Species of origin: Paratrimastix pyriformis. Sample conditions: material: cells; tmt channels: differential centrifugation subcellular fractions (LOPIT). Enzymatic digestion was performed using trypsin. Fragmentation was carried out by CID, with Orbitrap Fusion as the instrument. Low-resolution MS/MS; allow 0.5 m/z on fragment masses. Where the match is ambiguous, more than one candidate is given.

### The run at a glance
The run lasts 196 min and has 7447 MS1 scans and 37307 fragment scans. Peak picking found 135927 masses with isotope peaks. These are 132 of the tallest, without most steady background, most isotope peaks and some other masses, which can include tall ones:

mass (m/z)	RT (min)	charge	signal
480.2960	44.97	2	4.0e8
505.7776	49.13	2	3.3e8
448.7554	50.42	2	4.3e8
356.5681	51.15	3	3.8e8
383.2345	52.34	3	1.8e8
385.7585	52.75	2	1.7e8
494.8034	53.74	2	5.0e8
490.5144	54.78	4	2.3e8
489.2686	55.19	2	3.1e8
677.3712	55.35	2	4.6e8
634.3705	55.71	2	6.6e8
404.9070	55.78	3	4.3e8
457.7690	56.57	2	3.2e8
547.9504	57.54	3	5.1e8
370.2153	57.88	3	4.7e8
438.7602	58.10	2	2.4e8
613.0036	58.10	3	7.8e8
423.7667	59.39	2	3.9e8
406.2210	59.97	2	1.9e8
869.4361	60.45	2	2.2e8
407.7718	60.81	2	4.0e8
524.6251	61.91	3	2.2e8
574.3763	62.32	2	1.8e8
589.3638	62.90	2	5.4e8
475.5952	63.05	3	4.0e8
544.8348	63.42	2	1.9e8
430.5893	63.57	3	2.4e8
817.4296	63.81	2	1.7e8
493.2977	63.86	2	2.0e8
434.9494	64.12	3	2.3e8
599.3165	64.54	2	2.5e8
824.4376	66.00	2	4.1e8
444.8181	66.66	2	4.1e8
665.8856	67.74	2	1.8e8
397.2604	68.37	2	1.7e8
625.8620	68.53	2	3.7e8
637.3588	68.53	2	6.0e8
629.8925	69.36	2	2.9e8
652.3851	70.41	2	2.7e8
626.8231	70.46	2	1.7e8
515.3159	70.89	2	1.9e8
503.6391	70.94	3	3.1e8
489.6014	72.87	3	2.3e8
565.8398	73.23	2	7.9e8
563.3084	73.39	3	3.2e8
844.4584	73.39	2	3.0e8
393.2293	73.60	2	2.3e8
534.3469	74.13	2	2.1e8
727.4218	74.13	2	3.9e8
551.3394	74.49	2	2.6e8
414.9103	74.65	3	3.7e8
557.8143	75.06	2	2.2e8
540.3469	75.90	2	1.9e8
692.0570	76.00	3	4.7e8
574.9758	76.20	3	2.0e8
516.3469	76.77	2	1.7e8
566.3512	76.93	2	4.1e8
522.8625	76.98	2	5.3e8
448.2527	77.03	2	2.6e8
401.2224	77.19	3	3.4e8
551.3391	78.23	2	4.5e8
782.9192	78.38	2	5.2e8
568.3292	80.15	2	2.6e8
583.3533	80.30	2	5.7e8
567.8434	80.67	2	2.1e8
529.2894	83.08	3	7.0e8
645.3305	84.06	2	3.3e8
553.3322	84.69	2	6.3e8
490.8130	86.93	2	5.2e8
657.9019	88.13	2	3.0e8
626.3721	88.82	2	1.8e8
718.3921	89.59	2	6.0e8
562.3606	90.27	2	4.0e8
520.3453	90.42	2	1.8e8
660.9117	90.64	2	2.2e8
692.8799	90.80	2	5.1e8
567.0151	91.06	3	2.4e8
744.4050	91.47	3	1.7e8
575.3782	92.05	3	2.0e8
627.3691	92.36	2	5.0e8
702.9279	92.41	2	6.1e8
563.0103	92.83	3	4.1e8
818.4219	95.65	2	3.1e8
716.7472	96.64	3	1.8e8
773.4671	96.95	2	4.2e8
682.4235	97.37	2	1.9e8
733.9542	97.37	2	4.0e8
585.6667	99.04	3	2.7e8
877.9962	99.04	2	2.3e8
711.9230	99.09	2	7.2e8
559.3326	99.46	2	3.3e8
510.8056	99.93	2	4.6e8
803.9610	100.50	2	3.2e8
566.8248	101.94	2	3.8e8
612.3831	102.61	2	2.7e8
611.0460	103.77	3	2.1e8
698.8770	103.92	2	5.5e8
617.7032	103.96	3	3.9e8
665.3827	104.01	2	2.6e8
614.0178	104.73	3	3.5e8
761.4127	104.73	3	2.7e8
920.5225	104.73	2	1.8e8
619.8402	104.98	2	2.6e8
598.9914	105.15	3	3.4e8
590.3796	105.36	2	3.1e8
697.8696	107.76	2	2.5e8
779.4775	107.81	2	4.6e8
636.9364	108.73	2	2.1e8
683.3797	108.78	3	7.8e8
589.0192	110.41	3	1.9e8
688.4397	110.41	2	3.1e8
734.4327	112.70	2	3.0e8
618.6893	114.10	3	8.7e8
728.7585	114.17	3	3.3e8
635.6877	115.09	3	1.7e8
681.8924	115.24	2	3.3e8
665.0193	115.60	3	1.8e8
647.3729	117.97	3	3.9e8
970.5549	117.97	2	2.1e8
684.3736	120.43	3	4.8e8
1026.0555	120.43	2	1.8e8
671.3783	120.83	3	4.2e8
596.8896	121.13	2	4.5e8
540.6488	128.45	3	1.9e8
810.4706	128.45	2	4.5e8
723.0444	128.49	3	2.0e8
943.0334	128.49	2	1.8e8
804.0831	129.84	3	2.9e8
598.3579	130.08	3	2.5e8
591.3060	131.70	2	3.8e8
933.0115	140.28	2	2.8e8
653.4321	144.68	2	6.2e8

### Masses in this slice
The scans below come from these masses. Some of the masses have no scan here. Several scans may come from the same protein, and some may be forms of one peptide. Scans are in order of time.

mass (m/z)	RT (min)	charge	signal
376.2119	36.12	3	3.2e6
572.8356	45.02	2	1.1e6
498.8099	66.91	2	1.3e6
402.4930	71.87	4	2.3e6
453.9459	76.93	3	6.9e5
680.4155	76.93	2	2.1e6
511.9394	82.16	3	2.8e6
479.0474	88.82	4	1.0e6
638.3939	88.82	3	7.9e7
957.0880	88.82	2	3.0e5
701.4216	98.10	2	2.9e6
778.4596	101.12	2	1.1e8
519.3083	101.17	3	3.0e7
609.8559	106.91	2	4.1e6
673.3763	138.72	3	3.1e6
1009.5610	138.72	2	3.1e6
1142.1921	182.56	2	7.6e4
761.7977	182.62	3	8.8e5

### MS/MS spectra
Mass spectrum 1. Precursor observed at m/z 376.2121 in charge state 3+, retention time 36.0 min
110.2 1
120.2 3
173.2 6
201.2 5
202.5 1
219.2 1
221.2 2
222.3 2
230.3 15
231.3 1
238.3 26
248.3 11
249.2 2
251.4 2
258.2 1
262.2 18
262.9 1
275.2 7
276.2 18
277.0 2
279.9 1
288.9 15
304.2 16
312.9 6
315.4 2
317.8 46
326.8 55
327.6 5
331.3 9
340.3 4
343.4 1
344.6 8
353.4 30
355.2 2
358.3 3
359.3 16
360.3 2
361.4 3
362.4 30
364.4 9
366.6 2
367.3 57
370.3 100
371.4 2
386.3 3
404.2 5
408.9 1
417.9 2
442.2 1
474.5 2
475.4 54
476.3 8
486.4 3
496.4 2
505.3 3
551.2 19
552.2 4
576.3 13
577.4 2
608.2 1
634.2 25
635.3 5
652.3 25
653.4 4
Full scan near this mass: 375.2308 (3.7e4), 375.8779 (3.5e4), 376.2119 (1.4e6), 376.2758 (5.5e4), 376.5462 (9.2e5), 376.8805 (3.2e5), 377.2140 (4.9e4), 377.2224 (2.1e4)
Possible sequences:
#1 HHEFTVK[TMT6plex] (prob. 0.80)
Source protein: 40S ribosomal protein S6 (PAPYR_10162, A0ABQ8UC79), if the peptide is right
Marked peaks: imm F = 120.2 | y2++ = 238.3 | b2 = 275.2 | b4++ = 276.2 | y3++ = 288.9 | b5-H2O++ = 317.8 | b5++ = 326.8 | y4-H2O++ = 353.4 | y1-H2O = 358.3 | y1-NH3 = 359.3 | y1-NH3 13C = 360.3 | y4++ = 362.4 | b6-H2O++ = 367.3 | prec-H2O+++ = 370.3 | b3 = 404.2 | y2 = 475.4 | y2 13C = 476.3 | b4 = 551.2 | b4 13C = 552.2 | y3 = 576.3 | y3 13C = 577.4 | b5-H2O = 634.2 | b5-H2O 13C = 635.3 | b5 = 652.3 | b5 13C = 653.4

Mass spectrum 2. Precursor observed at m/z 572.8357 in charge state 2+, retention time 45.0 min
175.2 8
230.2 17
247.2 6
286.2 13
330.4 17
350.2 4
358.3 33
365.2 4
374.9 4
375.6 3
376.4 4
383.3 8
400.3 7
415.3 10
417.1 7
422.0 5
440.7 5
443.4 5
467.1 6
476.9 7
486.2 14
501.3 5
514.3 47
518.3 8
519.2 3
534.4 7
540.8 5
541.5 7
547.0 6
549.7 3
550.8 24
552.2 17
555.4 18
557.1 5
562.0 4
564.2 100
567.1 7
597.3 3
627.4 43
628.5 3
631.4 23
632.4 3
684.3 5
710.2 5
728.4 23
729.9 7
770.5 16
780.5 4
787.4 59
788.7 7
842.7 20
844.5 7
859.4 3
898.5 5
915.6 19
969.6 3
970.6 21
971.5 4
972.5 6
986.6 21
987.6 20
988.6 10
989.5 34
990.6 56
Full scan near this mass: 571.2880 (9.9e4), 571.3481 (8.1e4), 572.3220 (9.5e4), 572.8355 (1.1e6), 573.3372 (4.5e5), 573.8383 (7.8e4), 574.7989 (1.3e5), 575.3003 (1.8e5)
Possible sequences:
#1 [TMT6plex]-QGVLTNQR (prob. 0.99)
Source protein: 40S ribosomal protein S6 (PAPYR_10162, A0ABQ8UC79)
Marked peaks: y1 = 175.2 | y2-NH3 = 286.2 | a1 = 330.4 | b1 = 358.3 | y3-NH3 = 400.3 | b2 = 415.3 | y3 = 417.1 | a3 = 486.2 | y4-NH3 = 501.3 | b3 = 514.3 | y4 = 518.3 | y4 13C = 519.2 | prec-H2O++ = 564.2 | b4 = 627.4 | b4 13C = 628.5 | y5 = 631.4 | y5 13C = 632.4 | b5 = 728.4 | y7-NH3 = 770.5 | y7 = 787.4 | b7 = 970.6 | b7 13C = 971.5

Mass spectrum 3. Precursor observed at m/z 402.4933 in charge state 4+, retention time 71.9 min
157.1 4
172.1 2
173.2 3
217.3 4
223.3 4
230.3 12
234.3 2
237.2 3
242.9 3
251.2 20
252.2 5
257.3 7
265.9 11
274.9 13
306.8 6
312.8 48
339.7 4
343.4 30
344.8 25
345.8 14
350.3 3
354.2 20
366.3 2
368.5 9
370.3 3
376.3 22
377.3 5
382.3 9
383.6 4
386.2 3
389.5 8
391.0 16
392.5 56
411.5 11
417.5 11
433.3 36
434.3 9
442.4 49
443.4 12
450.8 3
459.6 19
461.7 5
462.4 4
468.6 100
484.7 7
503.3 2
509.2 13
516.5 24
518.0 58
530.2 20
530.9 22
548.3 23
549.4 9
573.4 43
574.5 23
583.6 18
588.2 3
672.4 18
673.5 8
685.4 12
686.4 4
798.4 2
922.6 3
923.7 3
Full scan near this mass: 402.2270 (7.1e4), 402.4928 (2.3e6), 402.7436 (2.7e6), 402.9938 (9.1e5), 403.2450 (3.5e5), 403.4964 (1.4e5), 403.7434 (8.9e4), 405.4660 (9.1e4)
Possible sequences:
#1 [TMT6plex]-IVMVHLHDGK[TMT6plex] (prob. 0.99)
Source protein: Phosphotransferase (A0SNW7)
Marked peaks: y2++ = 217.3 | y3++ = 274.9 | y6+++ = 312.8 | b1 or y4++ = 343.4 | b7+++ = 354.2 | y1 = 376.3 | y1 13C = 377.3 | y5-H2O++ = 391.0 | b8+++ = 392.5 | b9+++ = 411.5 | y2 = 433.3 | y2 13C = 434.3 | b2 = 442.4 | b2 13C = 443.4 | b6++ = 461.7 | y6++ = 468.6 | y7++ = 518.0 | b7++ or y3-H2O = 530.2 | y3 = 548.3 | y3 13C = 549.4 | b3 = 573.4 | y8++ = 583.6 | b4 = 672.4 | b4 13C = 673.5 | y4 = 685.4 | y4 13C = 686.4 | y5 = 798.4 | b6 = 922.6

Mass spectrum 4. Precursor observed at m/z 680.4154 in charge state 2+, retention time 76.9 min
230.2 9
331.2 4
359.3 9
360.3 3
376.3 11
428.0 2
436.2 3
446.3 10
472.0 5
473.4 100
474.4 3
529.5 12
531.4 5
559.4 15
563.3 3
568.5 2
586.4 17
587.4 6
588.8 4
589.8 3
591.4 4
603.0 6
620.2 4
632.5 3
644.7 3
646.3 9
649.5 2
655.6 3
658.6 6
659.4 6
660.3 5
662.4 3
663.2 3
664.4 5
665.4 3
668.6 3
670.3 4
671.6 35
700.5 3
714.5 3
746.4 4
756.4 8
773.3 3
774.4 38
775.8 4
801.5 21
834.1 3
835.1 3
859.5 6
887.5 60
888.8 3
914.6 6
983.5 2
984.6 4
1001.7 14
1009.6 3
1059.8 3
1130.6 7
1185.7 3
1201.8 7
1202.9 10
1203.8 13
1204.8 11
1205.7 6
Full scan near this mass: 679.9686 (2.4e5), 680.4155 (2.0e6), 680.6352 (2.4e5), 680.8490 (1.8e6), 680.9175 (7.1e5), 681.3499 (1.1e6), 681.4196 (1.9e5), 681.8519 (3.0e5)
Possible sequences:
#1 [TMT6plex]-ESISQIPK[TMT6plex] (prob. 0.99)
Source protein: Phosphotransferase (A0SNW7)
Marked peaks: a1 = 331.2 | b1 = 359.3 | b1 13C = 360.3 | y1 = 376.3 | b2 = 446.3 | y2 = 473.4 | y2 13C = 474.4 | a3 = 531.4 | b3 = 559.4 | y3-H2O = 568.5 | y3 = 586.4 | y3 13C = 587.4 | b4 = 646.3 | prec-H2O++ = 671.6 | y4 = 714.5 | a5 = 746.4 | b5-H2O = 756.4 | b5 = 774.4 | y5 = 801.5 | a6 = 859.5 | b6 = 887.5 | y6 = 914.6 | b7 = 984.6 | y7 = 1001.7

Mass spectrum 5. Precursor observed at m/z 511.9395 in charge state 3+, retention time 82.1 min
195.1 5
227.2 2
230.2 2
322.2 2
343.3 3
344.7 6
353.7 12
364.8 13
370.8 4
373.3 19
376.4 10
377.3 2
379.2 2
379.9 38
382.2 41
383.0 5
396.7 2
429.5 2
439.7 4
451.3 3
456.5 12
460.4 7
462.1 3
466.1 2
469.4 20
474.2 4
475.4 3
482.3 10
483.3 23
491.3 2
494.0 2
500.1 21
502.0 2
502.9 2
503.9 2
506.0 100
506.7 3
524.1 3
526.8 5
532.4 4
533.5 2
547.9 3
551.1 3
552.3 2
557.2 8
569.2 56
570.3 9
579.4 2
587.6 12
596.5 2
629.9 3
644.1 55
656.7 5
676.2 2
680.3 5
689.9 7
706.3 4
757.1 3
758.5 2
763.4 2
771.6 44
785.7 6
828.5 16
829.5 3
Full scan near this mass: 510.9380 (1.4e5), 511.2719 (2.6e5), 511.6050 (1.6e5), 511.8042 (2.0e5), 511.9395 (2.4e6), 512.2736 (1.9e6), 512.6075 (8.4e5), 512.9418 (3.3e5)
Possible sequences:
#1 [TMT6plex]-LLLSDGHSC[Carbamidomethyl]FR (prob. 0.99)
Source protein: 40S ribosomal protein S6 (PAPYR_10162, A0ABQ8UC79)
Marked peaks: y2 = 322.2 | b1 = 343.3 | y5++ = 353.7 | y6-H2O++ = 373.3 | y6++ = 382.2 | y7++ = 439.7 | b2 = 456.5 | y3 = 482.3 | y8++ or b7++ = 483.3 | prec-H2O+++ = 506.0 | b8++ = 526.8 | y4 = 569.2 | y4 13C = 570.3 | y10-H2O++ = 587.6 | b10++ = 680.3 | y5 = 706.3 | y6 = 763.4 | b5 = 771.6 | b6 = 828.5 | b6 13C = 829.5

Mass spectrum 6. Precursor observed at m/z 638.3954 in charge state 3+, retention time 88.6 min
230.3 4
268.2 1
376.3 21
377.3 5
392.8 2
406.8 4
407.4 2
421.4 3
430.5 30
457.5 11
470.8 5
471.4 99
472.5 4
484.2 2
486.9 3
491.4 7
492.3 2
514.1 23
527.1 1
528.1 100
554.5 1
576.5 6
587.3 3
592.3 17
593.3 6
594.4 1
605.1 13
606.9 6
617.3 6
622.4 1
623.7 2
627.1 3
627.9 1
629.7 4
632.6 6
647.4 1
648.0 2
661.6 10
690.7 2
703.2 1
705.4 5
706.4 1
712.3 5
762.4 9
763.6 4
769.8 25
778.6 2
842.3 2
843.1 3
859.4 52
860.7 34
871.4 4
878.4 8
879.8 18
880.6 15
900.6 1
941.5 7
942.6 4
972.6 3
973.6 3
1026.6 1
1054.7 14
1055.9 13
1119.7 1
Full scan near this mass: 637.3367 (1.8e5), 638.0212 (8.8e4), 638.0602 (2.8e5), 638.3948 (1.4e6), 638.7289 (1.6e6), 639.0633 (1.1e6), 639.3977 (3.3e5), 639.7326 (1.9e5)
Possible sequences:
#1 [TMT6plex]-K[TMT6plex]GPAEIPGLTDK[TMT6plex] (prob. 0.99)
Source protein: 40S ribosomal protein S6 (PAPYR_10162, A0ABQ8UC79)
Marked peaks: y1 = 376.3 | y1 13C = 377.3 | b4++ = 406.8 | y6++ = 430.5 | b5++ = 471.4 | y7++ = 486.9 | y2 = 491.4 | y2 13C = 492.3 | b6++ = 528.1 | b7++ = 576.5 | y3 = 592.3 | y3 13C = 593.3 | b8++ = 605.1 | b9++ = 661.6 | y4 = 705.4 | y4 13C = 706.4 | y5 = 762.4 | y5 13C = 763.6 | b11++ = 769.8 | y6 = 859.4 | b5 = 941.5 | b5 13C = 942.6 | y7 = 972.6 | b6 = 1054.7

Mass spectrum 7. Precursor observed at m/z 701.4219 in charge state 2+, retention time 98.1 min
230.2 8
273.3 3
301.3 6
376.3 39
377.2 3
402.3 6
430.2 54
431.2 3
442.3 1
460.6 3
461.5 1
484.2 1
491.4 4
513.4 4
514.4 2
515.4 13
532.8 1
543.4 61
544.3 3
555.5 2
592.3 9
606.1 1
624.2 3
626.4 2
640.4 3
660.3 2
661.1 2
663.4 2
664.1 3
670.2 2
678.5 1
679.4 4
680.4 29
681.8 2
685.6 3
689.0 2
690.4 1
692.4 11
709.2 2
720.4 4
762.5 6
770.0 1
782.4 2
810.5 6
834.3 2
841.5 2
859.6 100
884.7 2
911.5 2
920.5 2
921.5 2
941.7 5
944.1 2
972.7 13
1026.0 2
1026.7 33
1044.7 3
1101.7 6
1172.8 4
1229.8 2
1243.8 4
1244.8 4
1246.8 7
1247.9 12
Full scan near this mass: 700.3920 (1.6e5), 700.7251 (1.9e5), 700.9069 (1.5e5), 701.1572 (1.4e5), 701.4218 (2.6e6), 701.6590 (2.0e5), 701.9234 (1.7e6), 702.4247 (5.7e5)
Compared with scan 6, this peptide measures about 511.34 Da lighter. The peaks in common include that scan's y1, y2, y3, y5, y6 and y7. Moved by the same mass: scan 6's b5 to 430.2 (b2 here), b6 to 543.4 (b3 here).
Possible sequences:
#1 [TMT6plex]-AEIPGLTDK[TMT6plex] (prob. 0.99)
Source protein: 40S ribosomal protein S6 (PAPYR_10162, A0ABQ8UC79)
Marked peaks: a1 = 273.3 | b1 = 301.3 | y1 = 376.3 | y1 13C = 377.2 | a2 = 402.3 | b2 = 430.2 | b2 13C = 431.2 | y2 = 491.4 | a3 = 515.4 | b3 = 543.4 | b3 13C = 544.3 | y3 = 592.3 | b4 = 640.4 | b5-H2O = 679.4 | b5-NH3 = 680.4 | prec-H2O++ = 692.4 | y5 = 762.5 | b6 = 810.5 | y6-H2O = 841.5 | y6 = 859.6 | y7 = 972.7 | b8 = 1026.7 | y8 = 1101.7

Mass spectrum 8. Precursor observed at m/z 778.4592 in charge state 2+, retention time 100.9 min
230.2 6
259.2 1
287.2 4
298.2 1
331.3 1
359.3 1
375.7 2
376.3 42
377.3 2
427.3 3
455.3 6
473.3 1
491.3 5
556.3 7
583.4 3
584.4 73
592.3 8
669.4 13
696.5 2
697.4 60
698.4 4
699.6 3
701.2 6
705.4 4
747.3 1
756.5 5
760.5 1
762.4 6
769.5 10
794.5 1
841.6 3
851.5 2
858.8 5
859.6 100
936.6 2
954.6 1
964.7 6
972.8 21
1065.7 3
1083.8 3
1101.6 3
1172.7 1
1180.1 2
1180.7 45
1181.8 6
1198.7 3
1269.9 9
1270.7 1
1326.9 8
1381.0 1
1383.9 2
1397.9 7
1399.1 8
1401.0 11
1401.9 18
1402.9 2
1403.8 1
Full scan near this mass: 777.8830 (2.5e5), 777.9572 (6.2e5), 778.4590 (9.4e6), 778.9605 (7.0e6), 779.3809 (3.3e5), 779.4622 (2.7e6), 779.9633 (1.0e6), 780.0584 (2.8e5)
Compared with scan 7, the neutral mass is about 154.07 Da heavier. The peaks in common include that scan's y1, y2, y3, y5, y6, y7 and y8. Shifted by that mass: that scan's b1 to 455.3 (b3 here), b2 to 584.4 (b4 here), b3 to 697.4 (b5 here), b4 to 794.5 (b6 here), b6 to 964.7 (b8 here).
Possible sequences:
#1 [TMT6plex]-GPAEIPGLTDK[TMT6plex] (prob. 0.99)
Source protein: 40S ribosomal protein S6 (PAPYR_10162, A0ABQ8UC79)
Marked peaks: b1 = 287.2 | y1 = 376.3 | y1 13C = 377.3 | a3 = 427.3 | b3 = 455.3 | y2 = 491.3 | a4 = 556.3 | b4 = 584.4 | y3 = 592.3 | a5 = 669.4 | b5 = 697.4 | b5 13C = 698.4 | y4 = 705.4 | y5 = 762.4 | prec-H2O++ = 769.5 | b6 = 794.5 | y6-H2O = 841.6 | b7 = 851.5 | y6 = 859.6 | b8 = 964.7 | y7 = 972.8 | b9 = 1065.7 | y8-H2O = 1083.8 | y8 = 1101.6 | b10 = 1180.7 | b10 13C = 1181.8 | y10 = 1269.9 | y10 13C = 1270.7

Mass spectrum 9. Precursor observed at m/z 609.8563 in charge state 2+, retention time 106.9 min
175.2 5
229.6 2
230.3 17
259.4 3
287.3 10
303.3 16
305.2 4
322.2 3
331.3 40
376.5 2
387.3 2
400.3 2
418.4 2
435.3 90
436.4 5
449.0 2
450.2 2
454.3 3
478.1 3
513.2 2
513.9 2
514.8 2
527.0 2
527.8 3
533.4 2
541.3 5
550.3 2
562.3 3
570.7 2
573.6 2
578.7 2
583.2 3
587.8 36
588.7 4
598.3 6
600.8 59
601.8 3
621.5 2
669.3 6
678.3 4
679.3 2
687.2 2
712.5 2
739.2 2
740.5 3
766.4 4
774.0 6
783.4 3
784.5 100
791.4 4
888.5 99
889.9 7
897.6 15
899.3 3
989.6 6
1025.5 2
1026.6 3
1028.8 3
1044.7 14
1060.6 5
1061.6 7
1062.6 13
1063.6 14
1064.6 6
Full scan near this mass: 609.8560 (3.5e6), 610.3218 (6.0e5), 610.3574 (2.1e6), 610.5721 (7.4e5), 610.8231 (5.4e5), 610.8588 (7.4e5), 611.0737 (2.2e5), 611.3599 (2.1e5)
Possible sequences:
#1 [TMT6plex]-TPLGADLFR (prob. 0.99)
Source protein: Phosphotransferase (A0SNW7)
Marked peaks: y1 = 175.2 | a1 = 303.3 | y2-NH3 = 305.2 | y2 = 322.2 | b1 = 331.3 | a2 = 400.3 | y3-NH3 = 418.4 | y3 = 435.3 | y3 13C = 436.4 | b3 = 541.3 | b4 = 598.3 | prec-H2O++ = 600.8 | b5 = 669.3 | y6 = 678.3 | y6 13C = 679.3 | b6-H2O = 766.4 | b6 = 784.5 | y7 = 791.4 | y8 = 888.5 | b7 = 897.6 | b8-H2O = 1026.6 | b8 = 1044.7

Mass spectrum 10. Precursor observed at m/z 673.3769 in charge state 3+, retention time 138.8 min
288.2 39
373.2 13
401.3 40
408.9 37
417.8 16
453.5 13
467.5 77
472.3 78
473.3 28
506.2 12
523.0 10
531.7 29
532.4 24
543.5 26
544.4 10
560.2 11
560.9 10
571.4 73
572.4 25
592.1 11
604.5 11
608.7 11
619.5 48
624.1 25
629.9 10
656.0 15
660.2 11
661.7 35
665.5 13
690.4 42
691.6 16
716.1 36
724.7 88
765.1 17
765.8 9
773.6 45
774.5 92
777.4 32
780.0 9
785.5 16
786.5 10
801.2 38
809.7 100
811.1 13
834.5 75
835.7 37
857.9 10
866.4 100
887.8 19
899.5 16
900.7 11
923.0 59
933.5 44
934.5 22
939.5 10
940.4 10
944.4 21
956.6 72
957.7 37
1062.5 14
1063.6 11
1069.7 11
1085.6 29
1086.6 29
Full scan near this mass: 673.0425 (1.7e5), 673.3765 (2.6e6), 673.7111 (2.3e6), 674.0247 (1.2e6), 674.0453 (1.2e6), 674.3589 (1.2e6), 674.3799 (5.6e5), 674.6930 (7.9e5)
Possible sequences:
#1 [TMT6plex]-EFIASGVEGNDVVALLR (prob. 0.99)
Source protein: Phosphotransferase (A0SNW7)
Marked peaks: y2 = 288.2 | y3 = 401.3 | y4 = 472.3 | y4 13C = 473.3 | b2 = 506.2 | b8-H2O++ = 523.0 | b8++ = 531.7 | y10++ = 543.5 | b9++ = 560.2 | y5 = 571.4 | y5 13C = 572.4 | y13-H2O++ = 656.0 | b4 = 690.4 | b12++ = 724.7 | b13-H2O++ = 765.1 | b5 = 777.4 | y7 = 785.5 | y7 13C = 786.5 | b14++ = 809.7 | b6 = 834.5 | b15++ = 866.4 | y8 = 899.5 | b16++ = 923.0 | b7 = 933.5 | b7 13C = 934.5 | y9-NH3 = 939.5 | y9 = 956.6 | y9 13C = 957.7 | b8 = 1062.5 | b8 13C = 1063.6 | y10 = 1085.6

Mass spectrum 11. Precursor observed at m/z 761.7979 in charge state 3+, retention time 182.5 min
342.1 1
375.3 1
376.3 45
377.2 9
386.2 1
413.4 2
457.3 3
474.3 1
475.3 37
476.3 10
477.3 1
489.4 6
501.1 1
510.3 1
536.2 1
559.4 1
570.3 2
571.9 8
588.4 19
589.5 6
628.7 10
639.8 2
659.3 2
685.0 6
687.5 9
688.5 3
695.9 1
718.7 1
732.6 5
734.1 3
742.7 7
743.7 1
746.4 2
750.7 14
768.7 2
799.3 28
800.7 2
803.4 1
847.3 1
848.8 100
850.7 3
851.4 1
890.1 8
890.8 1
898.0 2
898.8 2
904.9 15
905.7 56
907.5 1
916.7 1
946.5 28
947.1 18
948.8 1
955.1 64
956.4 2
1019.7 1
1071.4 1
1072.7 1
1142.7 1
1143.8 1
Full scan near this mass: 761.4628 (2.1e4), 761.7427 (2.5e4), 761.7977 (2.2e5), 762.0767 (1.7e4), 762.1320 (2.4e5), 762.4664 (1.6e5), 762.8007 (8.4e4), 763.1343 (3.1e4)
Possible sequences:
#1 [TMT6plex]-GC[Carbamidomethyl]IVSPDIAILDLVLVK[TMT6plex] (prob. 0.99)
Source protein: 40S ribosomal protein S6 (PAPYR_10162, A0ABQ8UC79)
Marked peaks: y1 = 376.3 | y1 13C = 377.2 | y2-H2O = 457.3 | y2 = 475.3 | y2 13C = 476.3 | y3 = 588.4 | y3 13C = 589.5 | b10++ = 628.7 | b11++ = 685.0 | y4 = 687.5 | y4 13C = 688.5 | b12++ = 742.7 | b13++ = 799.3 | b14++ = 848.8 | b15++ = 904.9

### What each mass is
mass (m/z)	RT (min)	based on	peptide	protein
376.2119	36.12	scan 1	HHEFTVK[TMT6plex] (uncertain)	40S ribosomal protein S6 (A0ABQ8UC79), if the peptide is right
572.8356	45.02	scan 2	[TMT6plex]-QGVLTNQR	40S ribosomal protein S6 (A0ABQ8UC79)
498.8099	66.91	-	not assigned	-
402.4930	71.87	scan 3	[TMT6plex]-IVMVHLHDGK[TMT6plex]	Phosphotransferase (A0SNW7)
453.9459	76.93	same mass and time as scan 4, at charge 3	[TMT6plex]-ESISQIPK[TMT6plex]	Phosphotransferase (A0SNW7)
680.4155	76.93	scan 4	[TMT6plex]-ESISQIPK[TMT6plex]	Phosphotransferase (A0SNW7)
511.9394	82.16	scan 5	[TMT6plex]-LLLSDGHSC[Carbamidomethyl]FR	40S ribosomal protein S6 (A0ABQ8UC79)
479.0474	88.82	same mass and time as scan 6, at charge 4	[TMT6plex]-K[TMT6plex]GPAEIPGLTDK[TMT6plex]	40S ribosomal protein S6 (A0ABQ8UC79)
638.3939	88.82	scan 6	[TMT6plex]-K[TMT6plex]GPAEIPGLTDK[TMT6plex]	40S ribosomal protein S6 (A0ABQ8UC79)
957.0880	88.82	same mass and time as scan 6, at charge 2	[TMT6plex]-K[TMT6plex]GPAEIPGLTDK[TMT6plex]	40S ribosomal protein S6 (A0ABQ8UC79)
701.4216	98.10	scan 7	[TMT6plex]-AEIPGLTDK[TMT6plex]	40S ribosomal protein S6 (A0ABQ8UC79)
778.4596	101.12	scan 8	[TMT6plex]-GPAEIPGLTDK[TMT6plex]	40S ribosomal protein S6 (A0ABQ8UC79)
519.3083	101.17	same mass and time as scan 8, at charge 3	[TMT6plex]-GPAEIPGLTDK[TMT6plex]	40S ribosomal protein S6 (A0ABQ8UC79)
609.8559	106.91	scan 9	[TMT6plex]-TPLGADLFR	Phosphotransferase (A0SNW7)
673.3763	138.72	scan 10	[TMT6plex]-EFIASGVEGNDVVALLR	Phosphotransferase (A0SNW7)
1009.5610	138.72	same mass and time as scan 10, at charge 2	[TMT6plex]-EFIASGVEGNDVVALLR	Phosphotransferase (A0SNW7)
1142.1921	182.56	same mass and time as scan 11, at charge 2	[TMT6plex]-GC[Carbamidomethyl]IVSPDIAILDLVLVK[TMT6plex]	40S ribosomal protein S6 (A0ABQ8UC79)
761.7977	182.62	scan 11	[TMT6plex]-GC[Carbamidomethyl]IVSPDIAILDLVLVK[TMT6plex]	40S ribosomal protein S6 (A0ABQ8UC79)

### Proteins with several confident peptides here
- Scans 2, 5, 6, 7, 8 and 11: 6 peptides of 40S ribosomal protein S6 (PAPYR_10162, A0ABQ8UC79). These scans cover residues 65-72, 75-85 and 99-127 of its 234 residues. Scan 1 may belong here too.
- Scans 3, 4, 9 and 10: 4 peptides of Phosphotransferase (A0SNW7). These scans cover residues 69-78, 94-102, 152-168 and 219-226 of its 456 residues.